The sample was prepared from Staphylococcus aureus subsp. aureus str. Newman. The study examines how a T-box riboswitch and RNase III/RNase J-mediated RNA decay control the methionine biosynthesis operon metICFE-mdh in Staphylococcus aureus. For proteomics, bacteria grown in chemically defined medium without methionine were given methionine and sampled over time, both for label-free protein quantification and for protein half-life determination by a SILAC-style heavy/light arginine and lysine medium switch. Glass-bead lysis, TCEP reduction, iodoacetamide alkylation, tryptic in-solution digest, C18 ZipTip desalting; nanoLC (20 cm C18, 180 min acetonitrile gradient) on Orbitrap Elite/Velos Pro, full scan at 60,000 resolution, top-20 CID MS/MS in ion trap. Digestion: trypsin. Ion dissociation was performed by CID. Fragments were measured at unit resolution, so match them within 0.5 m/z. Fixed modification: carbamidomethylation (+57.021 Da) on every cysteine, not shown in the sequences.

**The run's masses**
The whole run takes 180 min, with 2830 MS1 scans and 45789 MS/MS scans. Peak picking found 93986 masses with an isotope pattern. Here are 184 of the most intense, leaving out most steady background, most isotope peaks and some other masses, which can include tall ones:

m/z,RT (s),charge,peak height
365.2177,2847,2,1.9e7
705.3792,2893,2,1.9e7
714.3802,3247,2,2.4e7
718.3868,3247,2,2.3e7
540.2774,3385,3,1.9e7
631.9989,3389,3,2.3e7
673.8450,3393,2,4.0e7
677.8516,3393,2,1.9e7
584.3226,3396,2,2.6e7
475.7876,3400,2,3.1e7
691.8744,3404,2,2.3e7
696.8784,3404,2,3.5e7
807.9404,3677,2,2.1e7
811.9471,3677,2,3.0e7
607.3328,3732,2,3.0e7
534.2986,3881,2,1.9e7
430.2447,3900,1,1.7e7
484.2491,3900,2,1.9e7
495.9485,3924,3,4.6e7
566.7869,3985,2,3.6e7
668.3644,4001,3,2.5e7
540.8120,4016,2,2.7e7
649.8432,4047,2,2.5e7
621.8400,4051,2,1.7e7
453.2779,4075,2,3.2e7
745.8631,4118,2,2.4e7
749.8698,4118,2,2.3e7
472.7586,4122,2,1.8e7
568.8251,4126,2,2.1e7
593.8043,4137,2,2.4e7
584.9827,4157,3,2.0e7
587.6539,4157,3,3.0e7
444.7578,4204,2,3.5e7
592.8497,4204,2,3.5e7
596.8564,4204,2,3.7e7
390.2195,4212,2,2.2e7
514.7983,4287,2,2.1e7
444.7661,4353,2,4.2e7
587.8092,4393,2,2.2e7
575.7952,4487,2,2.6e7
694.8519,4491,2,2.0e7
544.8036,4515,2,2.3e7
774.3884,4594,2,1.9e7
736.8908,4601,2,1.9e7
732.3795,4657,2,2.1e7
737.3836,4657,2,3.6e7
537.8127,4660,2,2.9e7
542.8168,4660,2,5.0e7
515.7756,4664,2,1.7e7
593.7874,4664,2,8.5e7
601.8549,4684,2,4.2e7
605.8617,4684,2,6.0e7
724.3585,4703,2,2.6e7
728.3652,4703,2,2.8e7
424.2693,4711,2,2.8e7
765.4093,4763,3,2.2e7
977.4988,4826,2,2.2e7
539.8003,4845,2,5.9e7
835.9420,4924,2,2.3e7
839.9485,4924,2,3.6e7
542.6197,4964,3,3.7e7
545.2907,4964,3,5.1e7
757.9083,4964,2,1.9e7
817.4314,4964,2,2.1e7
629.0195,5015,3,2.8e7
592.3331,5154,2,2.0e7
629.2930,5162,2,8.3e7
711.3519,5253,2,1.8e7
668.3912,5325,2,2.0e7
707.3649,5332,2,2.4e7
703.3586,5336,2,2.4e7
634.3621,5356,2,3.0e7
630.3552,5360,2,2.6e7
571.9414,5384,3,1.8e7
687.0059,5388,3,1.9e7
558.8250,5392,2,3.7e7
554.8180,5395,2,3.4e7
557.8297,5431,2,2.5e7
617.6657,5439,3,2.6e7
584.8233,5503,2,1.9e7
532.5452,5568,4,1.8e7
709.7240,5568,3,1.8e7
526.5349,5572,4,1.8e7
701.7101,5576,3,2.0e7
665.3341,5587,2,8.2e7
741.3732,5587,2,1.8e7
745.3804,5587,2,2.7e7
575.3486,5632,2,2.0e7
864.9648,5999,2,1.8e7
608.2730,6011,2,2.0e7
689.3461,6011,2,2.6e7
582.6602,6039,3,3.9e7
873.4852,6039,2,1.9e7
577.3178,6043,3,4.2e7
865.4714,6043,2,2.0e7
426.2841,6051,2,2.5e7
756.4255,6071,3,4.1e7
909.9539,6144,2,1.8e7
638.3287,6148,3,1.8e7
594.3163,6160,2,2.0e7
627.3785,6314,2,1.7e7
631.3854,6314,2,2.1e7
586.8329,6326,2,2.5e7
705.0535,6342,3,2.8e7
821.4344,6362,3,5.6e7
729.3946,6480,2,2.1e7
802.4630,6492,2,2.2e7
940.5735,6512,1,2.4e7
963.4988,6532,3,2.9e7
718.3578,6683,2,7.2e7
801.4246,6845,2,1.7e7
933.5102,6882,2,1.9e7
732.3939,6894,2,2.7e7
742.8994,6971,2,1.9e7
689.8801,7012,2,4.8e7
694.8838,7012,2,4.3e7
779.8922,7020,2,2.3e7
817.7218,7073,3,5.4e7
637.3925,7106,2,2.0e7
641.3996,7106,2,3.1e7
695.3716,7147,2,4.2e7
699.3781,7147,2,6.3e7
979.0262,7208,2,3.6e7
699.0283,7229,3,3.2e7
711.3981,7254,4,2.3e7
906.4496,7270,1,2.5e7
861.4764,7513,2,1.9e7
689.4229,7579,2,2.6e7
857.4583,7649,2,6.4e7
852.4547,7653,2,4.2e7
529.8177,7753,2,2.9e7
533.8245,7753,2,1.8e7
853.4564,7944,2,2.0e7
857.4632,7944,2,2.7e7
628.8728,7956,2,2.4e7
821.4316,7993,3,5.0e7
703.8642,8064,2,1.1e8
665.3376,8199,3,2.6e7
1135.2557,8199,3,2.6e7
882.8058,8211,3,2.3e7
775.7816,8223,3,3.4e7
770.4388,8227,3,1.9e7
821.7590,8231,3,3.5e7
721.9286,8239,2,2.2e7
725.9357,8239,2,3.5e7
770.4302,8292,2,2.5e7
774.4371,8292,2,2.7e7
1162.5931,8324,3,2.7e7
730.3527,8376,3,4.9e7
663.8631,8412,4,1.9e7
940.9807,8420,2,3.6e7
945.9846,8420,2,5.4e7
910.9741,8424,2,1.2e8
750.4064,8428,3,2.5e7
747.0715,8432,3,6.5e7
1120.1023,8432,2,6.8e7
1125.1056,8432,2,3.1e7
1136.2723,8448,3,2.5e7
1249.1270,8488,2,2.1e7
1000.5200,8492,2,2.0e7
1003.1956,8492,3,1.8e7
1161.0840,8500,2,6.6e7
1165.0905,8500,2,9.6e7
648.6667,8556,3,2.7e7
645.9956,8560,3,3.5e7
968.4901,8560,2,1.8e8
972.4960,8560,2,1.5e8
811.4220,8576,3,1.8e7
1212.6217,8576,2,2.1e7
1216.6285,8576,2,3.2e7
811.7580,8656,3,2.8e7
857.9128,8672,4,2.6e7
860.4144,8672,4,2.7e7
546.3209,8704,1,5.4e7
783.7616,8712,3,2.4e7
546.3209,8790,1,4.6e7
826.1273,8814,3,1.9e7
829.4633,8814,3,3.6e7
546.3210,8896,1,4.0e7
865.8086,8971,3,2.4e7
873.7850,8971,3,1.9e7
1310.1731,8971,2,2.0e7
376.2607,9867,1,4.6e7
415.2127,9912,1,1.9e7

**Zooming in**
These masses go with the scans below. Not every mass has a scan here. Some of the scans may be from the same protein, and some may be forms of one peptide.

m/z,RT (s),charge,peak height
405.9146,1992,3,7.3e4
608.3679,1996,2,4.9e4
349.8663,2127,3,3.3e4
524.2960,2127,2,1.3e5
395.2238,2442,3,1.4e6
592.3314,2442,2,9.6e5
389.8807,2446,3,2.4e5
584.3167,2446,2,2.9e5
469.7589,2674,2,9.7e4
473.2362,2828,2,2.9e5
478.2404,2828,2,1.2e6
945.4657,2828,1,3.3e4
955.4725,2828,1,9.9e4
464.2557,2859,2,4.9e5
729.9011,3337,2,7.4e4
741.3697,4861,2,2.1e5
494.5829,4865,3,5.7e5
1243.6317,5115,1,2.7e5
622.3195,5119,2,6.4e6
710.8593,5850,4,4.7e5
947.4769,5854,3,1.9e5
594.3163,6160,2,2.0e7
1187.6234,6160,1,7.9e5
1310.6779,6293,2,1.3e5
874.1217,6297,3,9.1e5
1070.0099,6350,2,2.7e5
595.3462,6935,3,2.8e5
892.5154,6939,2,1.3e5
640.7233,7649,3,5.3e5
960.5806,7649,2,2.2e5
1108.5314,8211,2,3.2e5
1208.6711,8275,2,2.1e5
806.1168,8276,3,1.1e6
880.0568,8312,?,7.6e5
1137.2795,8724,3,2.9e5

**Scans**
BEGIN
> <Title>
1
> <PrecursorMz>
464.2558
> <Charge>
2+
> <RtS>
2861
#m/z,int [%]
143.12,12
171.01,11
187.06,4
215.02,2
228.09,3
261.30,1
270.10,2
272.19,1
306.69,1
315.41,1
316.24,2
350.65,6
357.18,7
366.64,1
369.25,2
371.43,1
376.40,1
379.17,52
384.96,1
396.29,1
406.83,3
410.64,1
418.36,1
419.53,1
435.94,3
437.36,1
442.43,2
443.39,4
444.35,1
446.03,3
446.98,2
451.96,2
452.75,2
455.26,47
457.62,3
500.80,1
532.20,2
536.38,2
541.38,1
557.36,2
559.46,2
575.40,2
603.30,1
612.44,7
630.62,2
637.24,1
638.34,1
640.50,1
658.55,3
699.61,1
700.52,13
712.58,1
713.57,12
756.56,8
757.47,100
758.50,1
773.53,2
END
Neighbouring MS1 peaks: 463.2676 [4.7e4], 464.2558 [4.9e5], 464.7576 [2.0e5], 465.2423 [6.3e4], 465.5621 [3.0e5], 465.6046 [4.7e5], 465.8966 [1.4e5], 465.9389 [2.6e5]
ID: GIGPAYVDK[Label:13C(6)15N(2)]
Confidence: 0.99
Competing matches: none close
Protein: Adenylosuccinate synthetase (purA, P65884)
Assignments: 700.52 -> y6, 757.47 -> y7, 379.17 -> y7 2+, 435.94 -> y8 2+, 171.01 -> b2, 228.09 -> b3, 658.55 -> b7, 773.53 -> b8, 143.12 -> a2, 455.26 -> parent-H2O 2+, 758.50 -> y7 iso1

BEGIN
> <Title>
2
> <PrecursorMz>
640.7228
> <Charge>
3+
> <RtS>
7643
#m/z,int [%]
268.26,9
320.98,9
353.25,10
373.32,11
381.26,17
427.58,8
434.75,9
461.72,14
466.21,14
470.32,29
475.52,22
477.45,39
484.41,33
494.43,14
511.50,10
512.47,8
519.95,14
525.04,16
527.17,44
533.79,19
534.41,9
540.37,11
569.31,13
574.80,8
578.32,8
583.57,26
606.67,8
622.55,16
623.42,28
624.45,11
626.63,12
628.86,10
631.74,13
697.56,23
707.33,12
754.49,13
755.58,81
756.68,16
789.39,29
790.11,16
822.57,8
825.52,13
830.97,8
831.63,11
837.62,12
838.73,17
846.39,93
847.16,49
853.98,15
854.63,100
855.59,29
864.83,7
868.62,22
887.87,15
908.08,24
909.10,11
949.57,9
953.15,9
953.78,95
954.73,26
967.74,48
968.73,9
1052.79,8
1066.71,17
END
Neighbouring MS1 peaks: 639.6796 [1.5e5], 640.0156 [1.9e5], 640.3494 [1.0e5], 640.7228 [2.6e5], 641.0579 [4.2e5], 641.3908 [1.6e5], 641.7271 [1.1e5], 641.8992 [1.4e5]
ID: DKLAVIGNGVVVDPVALLK
Confidence: 0.99
Competing matches: none close
Protein: Adenylosuccinate synthetase (purA, P65884)
Assignments: 373.32 -> y3, 755.58 -> y7, 854.63 -> y8, 953.78 -> y9, 477.45 -> y9 2+, 1052.79 -> y10, 527.17 -> y10 2+, 868.62 -> b9, 967.74 -> b10, 484.41 -> b10 2+, 1066.71 -> b11, 583.57 -> b12 2+, 887.87 -> b18 2+, 837.62 -> y8-NH3, 475.52 -> b10-H2O 2+, 525.04 -> b11-H2O 2+, 320.98 -> b6 2+ or y6 2+, 622.55 -> y6-H2O or b6-H2O, 697.56 -> b7 or y14 2+, 756.68 -> y7 iso1, 855.59 -> y8 iso1, 954.73 -> y9 iso1, 968.73 -> b10 iso1

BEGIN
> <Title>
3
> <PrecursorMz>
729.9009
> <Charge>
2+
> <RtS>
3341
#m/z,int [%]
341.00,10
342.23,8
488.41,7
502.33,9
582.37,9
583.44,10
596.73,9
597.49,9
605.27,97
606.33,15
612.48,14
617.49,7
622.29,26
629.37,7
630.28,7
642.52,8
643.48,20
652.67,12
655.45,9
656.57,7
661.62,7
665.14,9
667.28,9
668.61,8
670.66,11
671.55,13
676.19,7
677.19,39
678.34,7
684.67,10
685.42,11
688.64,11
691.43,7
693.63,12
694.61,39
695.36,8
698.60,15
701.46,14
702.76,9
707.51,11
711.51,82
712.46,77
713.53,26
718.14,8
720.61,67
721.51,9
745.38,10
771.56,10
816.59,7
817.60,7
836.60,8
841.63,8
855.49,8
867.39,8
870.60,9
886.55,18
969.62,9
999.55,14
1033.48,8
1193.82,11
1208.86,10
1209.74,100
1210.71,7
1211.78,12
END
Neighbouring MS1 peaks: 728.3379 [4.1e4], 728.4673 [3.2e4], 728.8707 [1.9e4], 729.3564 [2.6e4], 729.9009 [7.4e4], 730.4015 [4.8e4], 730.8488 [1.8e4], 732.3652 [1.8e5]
ID: LK[Label:13C(6)15N(2)]PILDQGMENGK[Label:13C(6)15N(2)]
Confidence: 0.99
Competing matches: none close
Protein: Uroporphyrinogen decarboxylase (hemE, A6QI15)
Assignments: 643.48 -> y6, 771.56 -> y7, 886.55 -> y8, 999.55 -> y9, 1209.74 -> y11, 605.27 -> y11 2+, 688.64 -> b6, 816.59 -> b7, 670.66 -> b6-H2O, 671.55 -> b6-NH3, 720.61 -> parent-H2O 2+, 1210.71 -> y11 iso1

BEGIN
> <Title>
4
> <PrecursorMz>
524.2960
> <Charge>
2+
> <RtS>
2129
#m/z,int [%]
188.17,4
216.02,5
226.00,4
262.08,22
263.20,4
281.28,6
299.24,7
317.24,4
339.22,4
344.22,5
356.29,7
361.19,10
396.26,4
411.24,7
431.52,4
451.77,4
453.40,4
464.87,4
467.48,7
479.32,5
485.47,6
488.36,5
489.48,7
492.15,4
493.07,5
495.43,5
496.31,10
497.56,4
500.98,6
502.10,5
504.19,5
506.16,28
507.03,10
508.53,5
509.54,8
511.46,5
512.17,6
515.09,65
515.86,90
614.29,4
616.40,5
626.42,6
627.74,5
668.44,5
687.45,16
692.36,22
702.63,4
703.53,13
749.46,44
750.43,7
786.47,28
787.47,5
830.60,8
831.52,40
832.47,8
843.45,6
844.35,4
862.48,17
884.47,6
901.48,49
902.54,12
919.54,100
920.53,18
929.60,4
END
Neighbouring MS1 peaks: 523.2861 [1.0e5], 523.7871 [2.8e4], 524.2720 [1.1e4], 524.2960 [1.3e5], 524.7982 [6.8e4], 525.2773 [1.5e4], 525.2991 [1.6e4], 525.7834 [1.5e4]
ID: KGIGPAYVDK
Confidence: 0.99
Competing matches: none close
Protein: Adenylosuccinate synthetase (purA, P65884)
Assignments: 262.08 -> y2, 361.19 -> y3, 692.36 -> y6, 749.46 -> y7, 862.48 -> y8, 919.54 -> y9, 299.24 -> b3, 356.29 -> b4, 453.40 -> b5, 687.45 -> b7, 786.47 -> b8, 901.48 -> b9, 281.28 -> b3-H2O, 339.22 -> b4-NH3, 884.47 -> b9-NH3, 496.31 -> a6, 515.09 -> parent-H2O 2+, 750.43 -> y7 iso1, 787.47 -> b8 iso1, 902.54 -> b9 iso1, 920.53 -> y9 iso1

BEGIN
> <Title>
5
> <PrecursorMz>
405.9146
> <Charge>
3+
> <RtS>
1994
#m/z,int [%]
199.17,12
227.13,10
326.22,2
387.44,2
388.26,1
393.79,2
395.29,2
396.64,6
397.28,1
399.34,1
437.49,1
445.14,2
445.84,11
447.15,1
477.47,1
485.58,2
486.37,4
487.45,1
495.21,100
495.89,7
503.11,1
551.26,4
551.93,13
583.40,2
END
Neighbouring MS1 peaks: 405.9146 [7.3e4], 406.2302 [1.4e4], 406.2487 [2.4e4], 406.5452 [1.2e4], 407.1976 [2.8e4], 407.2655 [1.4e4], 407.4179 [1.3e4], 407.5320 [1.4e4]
ID: LLVTSEK[Label:13C(6)15N(2)]PGAGK[Label:13C(6)15N(2)]
Confidence: 0.99
Competing matches: none close
Protein: non-specific protein-tyrosine kinase (capB, A0A0H3K5M2)
Assignments: 395.29 -> y8 2+, 445.84 -> y9 2+, 495.21 -> y10 2+, 551.93 -> y11 2+, 227.13 -> b2, 199.17 -> a2

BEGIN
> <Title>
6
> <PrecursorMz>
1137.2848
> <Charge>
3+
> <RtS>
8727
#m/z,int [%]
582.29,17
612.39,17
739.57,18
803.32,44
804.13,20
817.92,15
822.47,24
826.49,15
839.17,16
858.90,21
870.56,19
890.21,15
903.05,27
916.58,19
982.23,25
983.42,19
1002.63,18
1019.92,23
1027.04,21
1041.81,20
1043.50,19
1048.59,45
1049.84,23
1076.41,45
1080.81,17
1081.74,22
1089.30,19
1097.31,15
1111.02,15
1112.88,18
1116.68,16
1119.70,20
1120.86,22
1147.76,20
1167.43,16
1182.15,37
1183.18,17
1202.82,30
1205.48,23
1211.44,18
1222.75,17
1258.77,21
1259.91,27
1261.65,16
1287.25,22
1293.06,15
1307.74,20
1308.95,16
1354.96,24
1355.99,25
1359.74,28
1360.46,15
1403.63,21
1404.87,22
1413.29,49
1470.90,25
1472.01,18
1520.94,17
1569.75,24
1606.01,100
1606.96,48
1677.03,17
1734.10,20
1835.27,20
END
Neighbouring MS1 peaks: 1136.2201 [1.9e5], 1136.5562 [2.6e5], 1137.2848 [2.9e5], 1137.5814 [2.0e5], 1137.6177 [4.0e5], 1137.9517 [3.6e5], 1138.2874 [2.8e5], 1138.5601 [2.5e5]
ID: LLTEEK[Label:13C(6)15N(2)]LNVPLIGFTGAPFTLASYMIEGGPSK[Label:13C(6)15N(2)]
Confidence: 0.90
Competing matches: none close
Protein: Uroporphyrinogen decarboxylase (hemE, A6QI15)
Assignments: 582.29 -> y6, 826.49 -> y8, 1076.41 -> y10, 1147.76 -> y11, 1606.01 -> y15, 803.32 -> y15 2+, 1019.92 -> y20 2+, 1048.59 -> b9, 1258.77 -> b11, 1734.10 -> b16, 903.05 -> b17 2+, 1211.44 -> b23 2+, 1293.06 -> b24 2+, 839.17 -> y16 2+ or b15 2+, 1677.03 -> b15 or y16, 1606.96 -> y15 iso1

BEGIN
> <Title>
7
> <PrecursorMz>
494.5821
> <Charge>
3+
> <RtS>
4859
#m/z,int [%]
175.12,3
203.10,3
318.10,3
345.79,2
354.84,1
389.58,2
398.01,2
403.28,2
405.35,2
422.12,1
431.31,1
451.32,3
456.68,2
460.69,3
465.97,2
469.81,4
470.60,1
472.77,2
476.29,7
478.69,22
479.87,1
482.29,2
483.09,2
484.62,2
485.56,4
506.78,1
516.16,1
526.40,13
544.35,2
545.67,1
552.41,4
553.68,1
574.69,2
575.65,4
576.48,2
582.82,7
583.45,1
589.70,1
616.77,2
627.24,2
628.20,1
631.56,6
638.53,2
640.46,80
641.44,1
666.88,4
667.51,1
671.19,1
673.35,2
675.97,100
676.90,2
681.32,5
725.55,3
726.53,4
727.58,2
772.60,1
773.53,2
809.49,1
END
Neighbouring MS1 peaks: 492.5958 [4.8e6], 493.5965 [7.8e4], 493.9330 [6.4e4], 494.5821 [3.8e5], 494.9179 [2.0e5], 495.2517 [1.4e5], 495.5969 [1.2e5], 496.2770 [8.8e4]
ID: MADLLEKETFER
Confidence: 0.99
Competing matches: none close
Protein: Adenylosuccinate synthetase (purA, P65884)
Assignments: 451.32 -> y3, 552.41 -> y4, 681.32 -> y5, 405.35 -> y6 2+, 469.81 -> y7 2+, 526.40 -> y8 2+, 582.82 -> y9 2+, 640.46 -> y10 2+, 675.97 -> y11 2+, 203.10 -> b2, 318.10 -> b3, 465.97 -> b8 2+, 460.69 -> y7-H2O 2+, 666.88 -> y11-H2O 2+

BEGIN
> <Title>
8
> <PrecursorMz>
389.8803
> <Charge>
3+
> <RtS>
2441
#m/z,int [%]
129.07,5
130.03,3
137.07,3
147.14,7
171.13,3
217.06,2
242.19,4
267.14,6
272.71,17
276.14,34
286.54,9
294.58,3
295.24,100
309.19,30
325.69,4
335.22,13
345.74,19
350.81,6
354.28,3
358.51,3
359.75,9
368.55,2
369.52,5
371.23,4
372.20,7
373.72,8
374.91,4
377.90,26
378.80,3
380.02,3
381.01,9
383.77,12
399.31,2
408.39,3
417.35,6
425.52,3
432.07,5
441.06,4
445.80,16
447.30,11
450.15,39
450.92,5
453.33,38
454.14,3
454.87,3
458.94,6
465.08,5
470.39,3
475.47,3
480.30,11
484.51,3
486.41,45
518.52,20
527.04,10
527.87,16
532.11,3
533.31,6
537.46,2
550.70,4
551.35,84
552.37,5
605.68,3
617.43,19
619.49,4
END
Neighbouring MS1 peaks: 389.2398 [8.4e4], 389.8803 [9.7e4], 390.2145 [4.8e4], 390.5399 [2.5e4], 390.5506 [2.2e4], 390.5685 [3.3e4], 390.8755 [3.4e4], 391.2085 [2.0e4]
ID: LKEFVTDTSK
Confidence: 0.99
Competing matches: none close
Protein: Adenylosuccinate synthetase (purA, P65884)
Assignments: 147.14 -> y1, 335.22 -> y3, 450.15 -> y4, 551.35 -> y5, 276.14 -> y5 2+, 325.69 -> y6 2+, 527.87 -> y9 2+, 242.19 -> b2, 371.23 -> b3, 617.43 -> b5, 309.19 -> b5 2+, 359.75 -> b6 2+, 354.28 -> b3-NH3, 552.37 -> y5 iso1

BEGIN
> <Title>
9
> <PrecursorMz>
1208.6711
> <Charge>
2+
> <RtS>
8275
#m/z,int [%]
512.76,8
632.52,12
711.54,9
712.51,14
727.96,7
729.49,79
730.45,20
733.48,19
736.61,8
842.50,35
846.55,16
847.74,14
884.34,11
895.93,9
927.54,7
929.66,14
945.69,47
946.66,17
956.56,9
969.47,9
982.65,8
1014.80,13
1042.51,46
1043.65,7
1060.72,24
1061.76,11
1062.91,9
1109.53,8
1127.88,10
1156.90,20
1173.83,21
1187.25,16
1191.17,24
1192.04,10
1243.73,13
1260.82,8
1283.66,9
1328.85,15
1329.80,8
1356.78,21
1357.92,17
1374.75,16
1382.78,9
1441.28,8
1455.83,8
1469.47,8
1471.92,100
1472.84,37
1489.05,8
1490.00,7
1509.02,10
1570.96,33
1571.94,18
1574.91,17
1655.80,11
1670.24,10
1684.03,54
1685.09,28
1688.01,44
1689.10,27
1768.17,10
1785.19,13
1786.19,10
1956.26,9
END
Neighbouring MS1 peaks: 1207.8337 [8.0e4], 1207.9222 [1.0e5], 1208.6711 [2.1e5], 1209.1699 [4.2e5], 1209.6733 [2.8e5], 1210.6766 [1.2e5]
ID: RVSGITDLSINSIDVLTGLDTVK
Confidence: 0.99
Competing matches: none close
Protein: Adenylosuccinate synthetase (purA, P65884)
Assignments: 632.52 -> y6, 733.48 -> y7, 846.55 -> y8, 945.69 -> y9, 1060.72 -> y10, 1173.83 -> y11, 1260.82 -> y12, 1374.75 -> y13, 1574.91 -> y15, 1688.01 -> y16, 729.49 -> b7, 842.50 -> b8, 929.66 -> b9, 1042.51 -> b10, 1243.73 -> b12, 1356.78 -> b13, 1471.92 -> b14, 736.61 -> b14 2+, 1570.96 -> b15, 1684.03 -> b16, 927.54 -> y9-H2O, 711.54 -> b7-H2O, 712.51 -> b7-NH3, 1328.85 -> a13, 730.45 -> b7 iso1, 946.66 -> y9 iso1, 1061.76 -> y10 iso1, 1357.92 -> b13 iso1, 1472.84 -> b14 iso1, 1571.94 -> b15 iso1, 1685.09 -> b16 iso1, 1689.10 -> y16 iso1

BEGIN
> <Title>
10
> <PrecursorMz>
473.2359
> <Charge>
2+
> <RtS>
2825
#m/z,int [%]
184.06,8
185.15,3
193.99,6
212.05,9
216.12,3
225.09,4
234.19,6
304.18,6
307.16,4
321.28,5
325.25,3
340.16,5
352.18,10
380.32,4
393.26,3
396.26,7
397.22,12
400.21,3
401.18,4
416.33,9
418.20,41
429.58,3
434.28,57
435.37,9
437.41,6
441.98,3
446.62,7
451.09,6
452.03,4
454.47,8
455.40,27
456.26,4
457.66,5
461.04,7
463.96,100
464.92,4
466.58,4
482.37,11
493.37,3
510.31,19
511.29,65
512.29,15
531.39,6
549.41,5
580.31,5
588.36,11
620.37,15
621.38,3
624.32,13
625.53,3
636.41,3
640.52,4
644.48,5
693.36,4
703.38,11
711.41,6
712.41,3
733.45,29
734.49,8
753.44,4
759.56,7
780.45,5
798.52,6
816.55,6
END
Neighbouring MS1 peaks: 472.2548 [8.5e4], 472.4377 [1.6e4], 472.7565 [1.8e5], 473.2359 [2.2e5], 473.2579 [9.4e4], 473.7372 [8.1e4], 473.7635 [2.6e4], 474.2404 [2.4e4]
ID: ELDGLNER
Confidence: 0.99
Competing matches: none close
Protein: Adenylosuccinate synthetase (purA, P65884)
Assignments: 304.18 -> y2, 418.20 -> y3, 531.39 -> y4, 588.36 -> y5, 703.38 -> y6, 352.18 -> y6 2+, 816.55 -> y7, 401.18 -> y3-NH3, 798.52 -> y7-H2O, 225.09 -> b2-H2O, 340.16 -> b3-H2O, 397.22 -> b4-H2O, 510.31 -> b5-H2O, 624.32 -> b6-H2O, 753.44 -> b7-H2O, 463.96 -> parent-H2O 2+

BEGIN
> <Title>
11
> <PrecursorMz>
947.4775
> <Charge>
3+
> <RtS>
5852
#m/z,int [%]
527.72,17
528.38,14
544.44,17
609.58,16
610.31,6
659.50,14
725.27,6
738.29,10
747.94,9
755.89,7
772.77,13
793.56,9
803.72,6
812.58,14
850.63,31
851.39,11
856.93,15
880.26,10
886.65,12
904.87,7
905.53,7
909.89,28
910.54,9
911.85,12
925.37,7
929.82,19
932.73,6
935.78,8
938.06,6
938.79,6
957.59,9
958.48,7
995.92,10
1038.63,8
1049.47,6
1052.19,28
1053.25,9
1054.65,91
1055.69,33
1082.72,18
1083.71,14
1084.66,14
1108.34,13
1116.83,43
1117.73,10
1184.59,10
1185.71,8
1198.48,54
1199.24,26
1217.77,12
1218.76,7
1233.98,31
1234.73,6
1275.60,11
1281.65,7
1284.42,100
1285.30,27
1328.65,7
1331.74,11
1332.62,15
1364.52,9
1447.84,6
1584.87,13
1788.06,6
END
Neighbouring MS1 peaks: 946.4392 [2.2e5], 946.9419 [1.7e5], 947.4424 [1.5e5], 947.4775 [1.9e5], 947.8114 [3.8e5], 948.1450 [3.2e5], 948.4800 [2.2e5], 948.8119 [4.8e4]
ID: ICTAYELDGKEITEYPANLDQLKR
Confidence: 0.99
Competing matches: none close
Protein: Adenylosuccinate synthetase (purA, P65884)
Assignments: 544.44 -> y4, 659.50 -> y5, 886.65 -> y7, 957.59 -> y8, 1054.65 -> y9, 1217.77 -> y10, 609.58 -> y10 2+, 1447.84 -> y12, 938.06 -> y16 2+, 995.92 -> y17 2+, 1052.19 -> y18 2+, 1116.83 -> y19 2+, 1198.48 -> y20 2+, 1233.98 -> y21 2+, 1284.42 -> y22 2+, 856.93 -> y22 3+, 1364.52 -> y23 2+, 738.29 -> b6, 747.94 -> b13 2+, 812.58 -> b14 2+, 850.63 -> y22-H2O 3+, 1082.72 -> b19-H2O 2+, 909.89 -> y15 2+ or y23 3+, 958.48 -> y8 iso1, 1055.69 -> y9 iso1, 1218.76 -> y10 iso1

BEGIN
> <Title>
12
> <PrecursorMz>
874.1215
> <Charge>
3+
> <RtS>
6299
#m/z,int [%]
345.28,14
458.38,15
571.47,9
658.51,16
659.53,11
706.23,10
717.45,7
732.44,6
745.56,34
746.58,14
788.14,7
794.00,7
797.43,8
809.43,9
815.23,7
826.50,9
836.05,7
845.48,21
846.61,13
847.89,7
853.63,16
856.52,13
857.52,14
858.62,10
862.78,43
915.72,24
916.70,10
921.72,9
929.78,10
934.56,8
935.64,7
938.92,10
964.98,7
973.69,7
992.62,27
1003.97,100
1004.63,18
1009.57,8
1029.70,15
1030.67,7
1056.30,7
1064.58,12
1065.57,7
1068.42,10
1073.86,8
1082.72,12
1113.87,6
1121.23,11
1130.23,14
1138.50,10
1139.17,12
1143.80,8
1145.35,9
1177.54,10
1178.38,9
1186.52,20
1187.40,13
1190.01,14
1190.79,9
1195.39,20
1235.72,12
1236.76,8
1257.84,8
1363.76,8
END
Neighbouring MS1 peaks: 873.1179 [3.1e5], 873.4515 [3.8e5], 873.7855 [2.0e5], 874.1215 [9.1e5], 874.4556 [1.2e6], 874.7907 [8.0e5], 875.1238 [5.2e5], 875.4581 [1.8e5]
ID: KPTQNYIFNEQNNNGLSSLIIGR
Confidence: 0.99
Competing matches: none close
Protein: non-specific protein-tyrosine kinase (capB, A0A0H3K5M2)
Assignments: 345.28 -> y3, 458.38 -> y4, 571.47 -> y5, 658.51 -> y6, 745.56 -> y7, 858.62 -> y8, 915.72 -> y9, 1029.70 -> y10, 1143.80 -> y11, 1257.84 -> y12, 815.23 -> y15 2+, 732.44 -> b6, 845.48 -> b7, 992.62 -> b8, 1235.72 -> b10, 1363.76 -> b11, 853.63 -> b14 2+, 1195.39 -> b21 2+, 929.78 -> b16-H2O 2+, 746.58 -> y7 iso1, 846.61 -> b7 iso1, 916.70 -> y9 iso1, 1030.67 -> y10 iso1, 1236.76 -> b10 iso1

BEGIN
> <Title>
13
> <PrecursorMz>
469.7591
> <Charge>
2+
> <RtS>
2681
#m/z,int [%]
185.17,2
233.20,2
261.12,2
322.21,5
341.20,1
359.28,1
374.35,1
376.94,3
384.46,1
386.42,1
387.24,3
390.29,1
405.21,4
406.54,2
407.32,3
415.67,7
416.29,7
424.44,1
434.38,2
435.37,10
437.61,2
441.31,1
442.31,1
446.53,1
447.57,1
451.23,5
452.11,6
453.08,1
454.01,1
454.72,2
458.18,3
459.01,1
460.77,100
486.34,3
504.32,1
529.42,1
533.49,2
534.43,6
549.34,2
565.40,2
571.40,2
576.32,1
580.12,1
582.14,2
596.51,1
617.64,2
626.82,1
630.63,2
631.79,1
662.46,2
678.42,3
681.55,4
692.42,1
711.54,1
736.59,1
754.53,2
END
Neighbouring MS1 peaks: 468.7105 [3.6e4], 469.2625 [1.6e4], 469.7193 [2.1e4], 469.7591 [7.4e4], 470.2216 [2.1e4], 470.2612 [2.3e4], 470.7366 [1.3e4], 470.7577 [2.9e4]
ID: EGAFVIHR[Label:13C(6)15N(4)]
Confidence: 0.99
Competing matches: none close
Protein: Acetyltransferase, GNAT family protein (NWMN_1331, A0A0H3KGF0)
Assignments: 322.21 -> y2, 435.37 -> y3, 534.43 -> y4, 681.55 -> y5, 376.94 -> y6 2+, 405.21 -> b4, 387.24 -> b4-H2O, 486.34 -> b5-H2O, 460.77 -> parent-H2O 2+

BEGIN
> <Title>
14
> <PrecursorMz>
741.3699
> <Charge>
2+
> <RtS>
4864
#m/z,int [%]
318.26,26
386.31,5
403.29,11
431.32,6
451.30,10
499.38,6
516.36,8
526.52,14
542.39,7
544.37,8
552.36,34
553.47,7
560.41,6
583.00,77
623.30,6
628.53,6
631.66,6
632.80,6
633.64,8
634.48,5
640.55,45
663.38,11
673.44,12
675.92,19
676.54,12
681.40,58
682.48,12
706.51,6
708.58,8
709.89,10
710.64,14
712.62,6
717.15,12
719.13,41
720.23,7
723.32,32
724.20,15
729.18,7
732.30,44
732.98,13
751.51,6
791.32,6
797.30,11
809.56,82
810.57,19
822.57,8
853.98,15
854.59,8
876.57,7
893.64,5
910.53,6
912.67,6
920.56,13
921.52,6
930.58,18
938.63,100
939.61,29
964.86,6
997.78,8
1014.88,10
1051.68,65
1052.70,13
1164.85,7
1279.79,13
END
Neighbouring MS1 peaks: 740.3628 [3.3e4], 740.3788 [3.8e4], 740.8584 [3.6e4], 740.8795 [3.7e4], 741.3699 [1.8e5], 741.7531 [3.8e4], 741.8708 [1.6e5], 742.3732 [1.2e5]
Same neutral mass as scan 7, in a different charge state and at about the same time. Shared peaks include scan 7's b3, y3, y4, y5, y9 2+, y10 2+ and y11 2+.
ID: MADLLEKETFER
Confidence: 0.99
Competing matches: none close
Protein: Adenylosuccinate synthetase (purA, P65884)
Assignments: 451.30 -> y3, 552.36 -> y4, 681.40 -> y5, 809.56 -> y6, 938.63 -> y7, 1051.68 -> y8, 1164.85 -> y9, 583.00 -> y9 2+, 1279.79 -> y10, 640.55 -> y10 2+, 675.92 -> y11 2+, 318.26 -> b3, 431.32 -> b4, 544.37 -> b5, 673.44 -> b6, 930.58 -> b8, 663.38 -> y5-H2O, 920.56 -> y7-H2O, 912.67 -> b8-H2O, 403.29 -> a4, 516.36 -> a5, 526.52 -> y8 2+ or b5-H2O, 732.30 -> parent-H2O 2+, 553.47 -> y4 iso1, 682.48 -> y5 iso1, 810.57 -> y6 iso1, 939.61 -> y7 iso1, 1052.70 -> y8 iso1

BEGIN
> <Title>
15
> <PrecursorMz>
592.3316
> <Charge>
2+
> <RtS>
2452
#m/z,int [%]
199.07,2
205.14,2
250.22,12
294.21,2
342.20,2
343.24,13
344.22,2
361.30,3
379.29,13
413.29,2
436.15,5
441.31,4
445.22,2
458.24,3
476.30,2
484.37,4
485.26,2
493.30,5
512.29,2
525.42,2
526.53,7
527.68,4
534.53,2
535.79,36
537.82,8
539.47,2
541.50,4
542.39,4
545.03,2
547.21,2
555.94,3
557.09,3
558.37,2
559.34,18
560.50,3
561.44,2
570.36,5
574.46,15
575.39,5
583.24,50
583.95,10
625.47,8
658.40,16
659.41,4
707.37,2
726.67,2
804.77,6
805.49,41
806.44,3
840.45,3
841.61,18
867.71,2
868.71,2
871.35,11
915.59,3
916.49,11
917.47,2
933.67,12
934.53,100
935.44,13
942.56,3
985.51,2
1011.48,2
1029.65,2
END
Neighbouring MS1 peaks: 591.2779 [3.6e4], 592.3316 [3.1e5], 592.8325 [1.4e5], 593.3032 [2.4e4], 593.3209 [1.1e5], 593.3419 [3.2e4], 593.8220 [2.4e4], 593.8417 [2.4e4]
ID: LK[Label:13C(6)15N(2)]EFVTDTSK[Label:13C(6)15N(2)]
Confidence: 0.99
Competing matches: none close
Protein: Adenylosuccinate synthetase (purA, P65884)
Assignments: 343.24 -> y3, 458.24 -> y4, 559.34 -> y5, 658.40 -> y6, 805.49 -> y7, 934.53 -> y8, 535.79 -> y9 2+, 250.22 -> b2, 379.29 -> b3, 625.47 -> b5, 841.61 -> b7, 942.56 -> b8, 1029.65 -> b9, 441.31 -> y4-NH3, 542.39 -> y5-NH3, 916.49 -> y8-H2O, 361.30 -> b3-H2O, 583.24 -> parent-H2O 2+, 560.50 -> y5 iso1, 659.41 -> y6 iso1, 806.44 -> y7 iso1, 935.44 -> y8 iso1

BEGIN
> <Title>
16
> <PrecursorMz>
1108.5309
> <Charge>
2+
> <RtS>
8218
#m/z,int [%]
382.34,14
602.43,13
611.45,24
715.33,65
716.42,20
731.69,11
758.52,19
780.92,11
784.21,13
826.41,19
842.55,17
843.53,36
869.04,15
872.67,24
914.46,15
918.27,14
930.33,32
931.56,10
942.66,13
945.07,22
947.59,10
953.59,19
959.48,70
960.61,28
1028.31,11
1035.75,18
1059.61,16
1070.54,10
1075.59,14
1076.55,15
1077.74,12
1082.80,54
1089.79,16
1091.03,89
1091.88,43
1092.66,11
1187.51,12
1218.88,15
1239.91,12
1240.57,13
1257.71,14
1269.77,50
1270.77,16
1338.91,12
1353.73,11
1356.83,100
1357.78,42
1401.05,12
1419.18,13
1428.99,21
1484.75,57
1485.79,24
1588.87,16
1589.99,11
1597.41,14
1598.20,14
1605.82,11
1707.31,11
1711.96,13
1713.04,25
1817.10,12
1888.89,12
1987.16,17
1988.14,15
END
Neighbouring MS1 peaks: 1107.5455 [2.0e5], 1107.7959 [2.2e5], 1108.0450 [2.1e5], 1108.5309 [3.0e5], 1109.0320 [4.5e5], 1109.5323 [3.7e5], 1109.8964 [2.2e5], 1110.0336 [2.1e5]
ID: QFNDNLQSYFSNFTQAVGK[Label:13C(6)15N(2)]
Confidence: 0.99
Competing matches: none close
Protein: CamS sex pheromone cAM373 (camS, A0A0H3KHJ9)
Assignments: 382.34 -> y4, 611.45 -> y6, 758.52 -> y7, 872.67 -> y8, 959.48 -> y9, 1269.77 -> y11, 1356.83 -> y12, 1484.75 -> y13, 1711.96 -> y15, 947.59 -> b8, 1257.71 -> b10, 1605.82 -> b13, 1035.75 -> y18-H2O 2+, 602.43 -> b5-NH3, 715.33 -> b6-NH3, 842.55 -> b7-H2O, 843.53 -> b7-NH3, 930.33 -> b8-NH3, 1240.57 -> b10-NH3, 1588.87 -> b13-NH3, 1888.89 -> b16-NH3, 716.42 -> b6-NH3 iso1, 960.61 -> y9 iso1, 1270.77 -> y11 iso1, 1357.78 -> y12 iso1, 1485.79 -> y13 iso1, 1589.99 -> b13-NH3 iso1

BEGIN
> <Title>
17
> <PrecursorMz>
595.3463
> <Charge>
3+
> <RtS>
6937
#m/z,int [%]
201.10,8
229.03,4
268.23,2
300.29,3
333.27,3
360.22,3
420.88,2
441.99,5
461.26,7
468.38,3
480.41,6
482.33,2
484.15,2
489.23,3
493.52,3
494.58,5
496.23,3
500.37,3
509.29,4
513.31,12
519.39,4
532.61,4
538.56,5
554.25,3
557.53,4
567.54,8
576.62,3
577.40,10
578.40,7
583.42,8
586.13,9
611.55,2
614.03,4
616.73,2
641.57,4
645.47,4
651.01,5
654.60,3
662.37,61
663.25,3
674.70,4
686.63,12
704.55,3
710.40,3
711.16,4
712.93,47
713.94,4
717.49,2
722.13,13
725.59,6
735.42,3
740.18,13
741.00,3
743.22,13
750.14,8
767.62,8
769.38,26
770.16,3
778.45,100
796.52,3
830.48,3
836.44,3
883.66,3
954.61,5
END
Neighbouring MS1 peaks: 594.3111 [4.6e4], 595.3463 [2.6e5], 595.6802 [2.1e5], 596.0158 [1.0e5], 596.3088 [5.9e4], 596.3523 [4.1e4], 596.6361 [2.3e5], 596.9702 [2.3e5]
ID: DIMTPLK[Label:13C(6)15N(2)]PIGVDVEIK[Label:13C(6)15N(2)]
Confidence: 0.99
Competing matches: none close
Protein: Uroporphyrinogen decarboxylase (hemE, A6QI15)
Assignments: 268.23 -> y2, 496.23 -> y4, 710.40 -> y6, 767.62 -> y7, 614.03 -> y11 2+, 662.37 -> y12 2+, 712.93 -> y13 2+, 778.45 -> y14 2+, 229.03 -> b2, 360.22 -> b3, 461.26 -> b4, 769.38 -> y14-H2O 2+, 201.10 -> a2

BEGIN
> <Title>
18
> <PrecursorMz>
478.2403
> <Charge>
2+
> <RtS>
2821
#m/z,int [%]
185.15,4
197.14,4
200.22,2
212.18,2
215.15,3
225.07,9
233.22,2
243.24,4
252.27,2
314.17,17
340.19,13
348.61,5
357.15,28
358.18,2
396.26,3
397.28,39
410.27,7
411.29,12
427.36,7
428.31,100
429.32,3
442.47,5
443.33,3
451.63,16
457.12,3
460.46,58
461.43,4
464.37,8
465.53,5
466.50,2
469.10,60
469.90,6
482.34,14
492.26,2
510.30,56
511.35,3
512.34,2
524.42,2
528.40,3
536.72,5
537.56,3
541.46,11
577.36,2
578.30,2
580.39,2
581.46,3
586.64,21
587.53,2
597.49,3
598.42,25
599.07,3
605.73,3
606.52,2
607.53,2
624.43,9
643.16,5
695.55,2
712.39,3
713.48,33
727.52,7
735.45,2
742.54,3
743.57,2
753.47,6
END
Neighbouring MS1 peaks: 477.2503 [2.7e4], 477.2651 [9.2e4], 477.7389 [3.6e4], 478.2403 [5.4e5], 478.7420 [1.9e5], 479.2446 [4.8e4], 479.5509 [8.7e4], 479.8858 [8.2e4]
Compared with scan 10, this peptide measures about 10.01 Da heavier. Shifted by that mass: scan 10's y2 to 314.17, y3 to 428.31, y4 to 541.46, y5 to 598.42, y6 to 713.48.
ID: ELDGLNER[Label:13C(6)15N(4)]
Confidence: 0.99
Competing matches: none close
Protein: Adenylosuccinate synthetase (purA, P65884)
Assignments: 185.15 -> y1, 314.17 -> y2, 428.31 -> y3, 541.46 -> y4, 598.42 -> y5, 713.48 -> y6, 357.15 -> y6 2+, 243.24 -> b2, 528.40 -> b5, 410.27 -> y3-H2O, 411.29 -> y3-NH3, 581.46 -> y5-NH3, 225.07 -> b2-H2O, 340.19 -> b3-H2O, 397.28 -> b4-H2O, 510.30 -> b5-H2O, 624.43 -> b6-H2O, 753.47 -> b7-H2O, 215.15 -> a2, 469.10 -> parent-H2O 2+, 429.32 -> y3 iso1, 511.35 -> b5-H2O iso1

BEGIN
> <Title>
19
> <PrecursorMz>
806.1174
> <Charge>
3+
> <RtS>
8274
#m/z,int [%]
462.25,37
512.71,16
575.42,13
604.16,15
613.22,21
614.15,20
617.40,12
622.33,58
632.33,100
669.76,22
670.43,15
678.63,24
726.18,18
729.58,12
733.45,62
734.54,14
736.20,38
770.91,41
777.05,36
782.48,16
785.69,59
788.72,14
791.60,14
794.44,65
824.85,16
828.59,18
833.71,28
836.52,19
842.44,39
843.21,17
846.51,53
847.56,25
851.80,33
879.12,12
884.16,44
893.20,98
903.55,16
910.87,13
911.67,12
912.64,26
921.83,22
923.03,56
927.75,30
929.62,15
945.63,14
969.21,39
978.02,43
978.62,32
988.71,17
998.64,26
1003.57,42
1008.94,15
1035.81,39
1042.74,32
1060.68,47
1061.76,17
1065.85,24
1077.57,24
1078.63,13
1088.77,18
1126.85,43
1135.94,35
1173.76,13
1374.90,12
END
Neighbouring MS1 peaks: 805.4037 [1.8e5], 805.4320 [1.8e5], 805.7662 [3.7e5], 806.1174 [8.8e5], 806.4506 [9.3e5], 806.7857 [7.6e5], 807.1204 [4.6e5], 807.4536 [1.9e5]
The same neutral mass as scan 9, at another charge and at about the same time. The peaks in common include scan 9's b10, y6, y7, y8, y9, y10, y11 and y13.
ID: RVSGITDLSINSIDVLTGLDTVK
Confidence: 0.99
Competing matches: none close
Protein: Adenylosuccinate synthetase (purA, P65884)
Assignments: 462.25 -> y4, 575.42 -> y5, 632.33 -> y6, 733.45 -> y7, 846.51 -> y8, 945.63 -> y9, 1060.68 -> y10, 1173.76 -> y11, 1374.90 -> y13, 1008.94 -> y19 2+, 929.62 -> b9, 1042.74 -> b10, 622.33 -> b12 2+, 893.20 -> b17 2+, 921.83 -> b18 2+, 978.02 -> b19 2+, 1035.81 -> b20 2+, 1135.94 -> b22 2+, 777.05 -> b15-H2O 2+, 833.71 -> b16-H2O 2+, 884.16 -> b17-H2O 2+, 969.21 -> b19-H2O 2+, 842.44 -> b8 or b16 2+, 734.54 -> y7 iso1, 847.56 -> y8 iso1, 1061.76 -> y10 iso1

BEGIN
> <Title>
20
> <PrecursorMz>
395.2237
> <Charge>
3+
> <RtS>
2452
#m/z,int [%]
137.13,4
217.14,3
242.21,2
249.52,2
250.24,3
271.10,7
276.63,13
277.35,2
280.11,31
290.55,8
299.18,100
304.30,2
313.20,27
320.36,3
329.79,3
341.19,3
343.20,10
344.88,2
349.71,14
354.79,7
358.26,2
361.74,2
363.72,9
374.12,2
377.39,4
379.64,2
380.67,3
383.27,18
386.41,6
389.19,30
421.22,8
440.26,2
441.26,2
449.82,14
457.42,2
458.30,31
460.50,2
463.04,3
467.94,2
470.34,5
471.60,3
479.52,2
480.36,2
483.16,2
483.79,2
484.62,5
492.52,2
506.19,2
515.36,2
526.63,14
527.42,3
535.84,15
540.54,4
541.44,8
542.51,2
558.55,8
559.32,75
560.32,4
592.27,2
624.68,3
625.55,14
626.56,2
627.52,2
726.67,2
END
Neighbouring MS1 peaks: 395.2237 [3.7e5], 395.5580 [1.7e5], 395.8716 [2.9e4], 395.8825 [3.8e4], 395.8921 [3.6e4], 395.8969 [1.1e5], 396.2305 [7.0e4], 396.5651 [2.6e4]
The same neutral mass as scan 15, in a different charge state and at about the same time. Recurring here: scan 15's b2, b5, y3, y4, y5 and y9 2+.
ID: LK[Label:13C(6)15N(2)]EFVTDTSK[Label:13C(6)15N(2)]
Confidence: 0.99
Competing matches: none close
Protein: Adenylosuccinate synthetase (purA, P65884)
Assignments: 242.21 -> y2, 343.20 -> y3, 458.30 -> y4, 559.32 -> y5, 280.11 -> y5 2+, 329.79 -> y6 2+, 467.94 -> y8 2+, 535.84 -> y9 2+, 250.24 -> b2, 625.55 -> b5, 313.20 -> b5 2+, 363.72 -> b6 2+, 421.22 -> b7 2+, 515.36 -> b9 2+, 137.13 -> y1-H2O, 389.19 -> parent-H2O 3+, 560.32 -> y5 iso1, 626.56 -> b5 iso1

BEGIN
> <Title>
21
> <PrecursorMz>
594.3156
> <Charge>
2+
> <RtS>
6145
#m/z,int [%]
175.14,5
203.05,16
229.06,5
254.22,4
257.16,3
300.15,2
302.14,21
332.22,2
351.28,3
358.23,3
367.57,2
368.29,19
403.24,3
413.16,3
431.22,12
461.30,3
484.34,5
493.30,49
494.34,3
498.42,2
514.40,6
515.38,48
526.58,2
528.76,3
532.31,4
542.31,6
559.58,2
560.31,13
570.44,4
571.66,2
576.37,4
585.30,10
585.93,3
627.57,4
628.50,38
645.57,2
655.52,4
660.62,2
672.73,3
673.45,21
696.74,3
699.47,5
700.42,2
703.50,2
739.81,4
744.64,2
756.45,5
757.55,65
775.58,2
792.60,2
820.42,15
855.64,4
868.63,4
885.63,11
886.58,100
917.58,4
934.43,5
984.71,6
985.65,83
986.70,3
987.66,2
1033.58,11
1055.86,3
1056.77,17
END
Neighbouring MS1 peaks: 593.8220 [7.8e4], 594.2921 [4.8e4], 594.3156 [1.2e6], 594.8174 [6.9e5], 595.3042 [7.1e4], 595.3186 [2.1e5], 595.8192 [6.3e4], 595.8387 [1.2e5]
ID: MAVEEIFNVK[Label:13C(6)15N(2)]
Confidence: 0.99
Competing matches: none close
Protein: Large ribosomal subunit protein uL23 (rplW, A6QJ90)
Assignments: 254.22 -> y2, 368.29 -> y3, 515.38 -> y4, 628.50 -> y5, 757.55 -> y6, 886.58 -> y7, 985.65 -> y8, 493.30 -> y8 2+, 1056.77 -> y9, 203.05 -> b2, 302.14 -> b3, 431.22 -> b4, 560.31 -> b5, 673.45 -> b6, 820.42 -> b7, 934.43 -> b8, 1033.58 -> b9, 351.28 -> y3-NH3, 498.42 -> y4-NH3, 868.63 -> y7-H2O, 542.31 -> b5-H2O, 655.52 -> b6-H2O, 917.58 -> b8-NH3, 175.14 -> a2, 403.24 -> a4, 532.31 -> a5, 585.30 -> parent-H2O 2+, 986.70 -> y8 iso1

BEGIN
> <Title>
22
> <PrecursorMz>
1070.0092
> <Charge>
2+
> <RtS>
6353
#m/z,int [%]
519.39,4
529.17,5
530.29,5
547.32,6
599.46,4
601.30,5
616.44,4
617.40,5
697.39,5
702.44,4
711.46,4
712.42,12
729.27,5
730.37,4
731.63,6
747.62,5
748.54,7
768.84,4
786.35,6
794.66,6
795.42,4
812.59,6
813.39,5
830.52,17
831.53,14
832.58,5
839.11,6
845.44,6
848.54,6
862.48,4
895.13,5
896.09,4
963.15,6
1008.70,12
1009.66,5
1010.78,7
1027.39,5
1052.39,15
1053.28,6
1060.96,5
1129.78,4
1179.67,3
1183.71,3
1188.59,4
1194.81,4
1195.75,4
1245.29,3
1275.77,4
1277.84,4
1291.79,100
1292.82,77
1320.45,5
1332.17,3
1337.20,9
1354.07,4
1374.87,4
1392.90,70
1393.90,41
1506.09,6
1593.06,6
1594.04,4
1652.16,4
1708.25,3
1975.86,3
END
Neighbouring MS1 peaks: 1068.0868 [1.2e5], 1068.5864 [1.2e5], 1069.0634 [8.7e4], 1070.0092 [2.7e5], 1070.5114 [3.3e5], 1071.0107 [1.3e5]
ID: QSSEDSITPGEFITQATAEK
Confidence: 0.90
Competing matches: none close
Protein: CamS sex pheromone cAM373 (camS, A0A0H3KHJ9)
Assignments: 748.54 -> y7, 1008.70 -> y9, 1194.81 -> y11, 1291.79 -> y12, 1392.90 -> y13, 1593.06 -> y15, 547.32 -> b5, 848.54 -> b8, 530.29 -> b5-NH3, 616.44 -> b6-H2O, 617.40 -> b6-NH3, 830.52 -> b8-H2O, 1009.66 -> y9 iso1, 1292.82 -> y12 iso1, 1393.90 -> y13 iso1, 1594.04 -> y15 iso1

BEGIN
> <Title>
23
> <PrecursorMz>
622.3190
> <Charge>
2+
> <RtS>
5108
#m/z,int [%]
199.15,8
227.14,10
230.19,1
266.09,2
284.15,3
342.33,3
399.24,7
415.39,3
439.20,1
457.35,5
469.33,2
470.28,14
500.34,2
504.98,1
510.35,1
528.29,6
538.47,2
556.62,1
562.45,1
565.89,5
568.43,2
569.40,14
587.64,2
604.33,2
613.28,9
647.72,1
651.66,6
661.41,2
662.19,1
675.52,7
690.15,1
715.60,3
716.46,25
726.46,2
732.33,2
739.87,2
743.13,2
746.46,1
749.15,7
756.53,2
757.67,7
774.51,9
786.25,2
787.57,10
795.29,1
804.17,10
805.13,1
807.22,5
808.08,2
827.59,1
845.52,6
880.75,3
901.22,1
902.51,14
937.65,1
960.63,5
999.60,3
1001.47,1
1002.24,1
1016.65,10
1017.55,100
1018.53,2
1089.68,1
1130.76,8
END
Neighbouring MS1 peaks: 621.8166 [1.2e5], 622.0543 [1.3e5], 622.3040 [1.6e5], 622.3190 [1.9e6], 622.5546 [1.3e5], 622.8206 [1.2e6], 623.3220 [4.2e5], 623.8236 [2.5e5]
ID: ILDDAFVADEK[Label:13C(6)15N(2)]
Confidence: 0.99
Competing matches: none close
Protein: Adenylosuccinate synthetase (purA, P65884)
Assignments: 284.15 -> y2, 399.24 -> y3, 470.28 -> y4, 569.40 -> y5, 716.46 -> y6, 787.57 -> y7, 902.51 -> y8, 1017.55 -> y9, 1130.76 -> y10, 565.89 -> y10 2+, 227.14 -> b2, 342.33 -> b3, 457.35 -> b4, 528.29 -> b5, 675.52 -> b6, 774.51 -> b7, 845.52 -> b8, 960.63 -> b9, 999.60 -> y9-H2O, 199.15 -> a2, 613.28 -> parent-H2O 2+, 1018.53 -> y9 iso1

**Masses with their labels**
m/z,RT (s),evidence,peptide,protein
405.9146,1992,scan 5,LLVTSEK[Label:13C(6)15N(2)]PGAGK[Label:13C(6)15N(2)],capB
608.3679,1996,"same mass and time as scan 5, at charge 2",LLVTSEK[Label:13C(6)15N(2)]PGAGK[Label:13C(6)15N(2)],capB
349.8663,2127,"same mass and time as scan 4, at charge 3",KGIGPAYVDK,purA
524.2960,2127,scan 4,KGIGPAYVDK,purA
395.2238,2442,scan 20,LK[Label:13C(6)15N(2)]EFVTDTSK[Label:13C(6)15N(2)],purA
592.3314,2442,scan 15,LK[Label:13C(6)15N(2)]EFVTDTSK[Label:13C(6)15N(2)],purA
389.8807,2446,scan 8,LKEFVTDTSK,purA
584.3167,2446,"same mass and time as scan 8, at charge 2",LKEFVTDTSK,purA
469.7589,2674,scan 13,EGAFVIHR[Label:13C(6)15N(4)],"Acetyltransferase, GNAT family protein (A0A0H3KGF0)"
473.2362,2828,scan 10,ELDGLNER,purA
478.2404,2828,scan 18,ELDGLNER[Label:13C(6)15N(4)],purA
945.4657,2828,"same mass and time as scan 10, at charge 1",ELDGLNER,purA
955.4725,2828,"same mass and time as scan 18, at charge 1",ELDGLNER[Label:13C(6)15N(4)],purA
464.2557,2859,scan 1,GIGPAYVDK[Label:13C(6)15N(2)],purA
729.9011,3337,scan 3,LK[Label:13C(6)15N(2)]PILDQGMENGK[Label:13C(6)15N(2)],hemE
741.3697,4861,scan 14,MADLLEKETFER,purA
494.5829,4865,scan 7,MADLLEKETFER,purA
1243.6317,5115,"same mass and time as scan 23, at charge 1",ILDDAFVADEK[Label:13C(6)15N(2)],purA
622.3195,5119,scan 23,ILDDAFVADEK[Label:13C(6)15N(2)],purA
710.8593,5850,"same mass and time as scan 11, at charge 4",ICTAYELDGKEITEYPANLDQLKR,purA
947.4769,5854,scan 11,ICTAYELDGKEITEYPANLDQLKR,purA
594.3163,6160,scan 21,MAVEEIFNVK[Label:13C(6)15N(2)],rplW
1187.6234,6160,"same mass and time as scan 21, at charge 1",MAVEEIFNVK[Label:13C(6)15N(2)],rplW
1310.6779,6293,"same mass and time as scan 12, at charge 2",KPTQNYIFNEQNNNGLSSLIIGR,capB
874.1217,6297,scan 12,KPTQNYIFNEQNNNGLSSLIIGR,capB
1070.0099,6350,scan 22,QSSEDSITPGEFITQATAEK,camS
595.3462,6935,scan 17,DIMTPLK[Label:13C(6)15N(2)]PIGVDVEIK[Label:13C(6)15N(2)],hemE
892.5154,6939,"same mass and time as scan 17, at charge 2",DIMTPLK[Label:13C(6)15N(2)]PIGVDVEIK[Label:13C(6)15N(2)],hemE
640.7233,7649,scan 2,DKLAVIGNGVVVDPVALLK,purA
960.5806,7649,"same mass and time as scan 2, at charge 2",DKLAVIGNGVVVDPVALLK,purA
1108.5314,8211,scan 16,QFNDNLQSYFSNFTQAVGK[Label:13C(6)15N(2)],camS
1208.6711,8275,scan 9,RVSGITDLSINSIDVLTGLDTVK,purA
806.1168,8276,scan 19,RVSGITDLSINSIDVLTGLDTVK,purA
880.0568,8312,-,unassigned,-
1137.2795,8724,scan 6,LLTEEK[Label:13C(6)15N(2)]LNVPLIGFTGAPFTLASYMIEGGPSK[Label:13C(6)15N(2)],hemE

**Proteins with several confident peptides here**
- Scans 1, 2, 4, 7, 8, 9, 10, 11, 14, 15, 18, 19, 20 and 23: 9 peptides of Adenylosuccinate synthetase (purA, P65884). These scans cover residues 63-89, 130-139, 147-158, 196-216 and 319-365 of its 427 residues.
- Scans 3, 6 and 17: 3 peptides of Uroporphyrinogen decarboxylase (hemE, A6QI15). These scans cover residues 76-91, 129-160 and 302-314 of its 345 residues.
- Scans 5 and 12: 2 peptides of non-specific protein-tyrosine kinase (capB, A0A0H3K5M2). These scans cover residues 47-58 and 85-107 of its 231 residues.
- Scans 16 and 22: 2 peptides of CamS sex pheromone cAM373 (camS, A0A0H3KHJ9). These scans cover residues 250-269 and 305-323 of its 399 residues.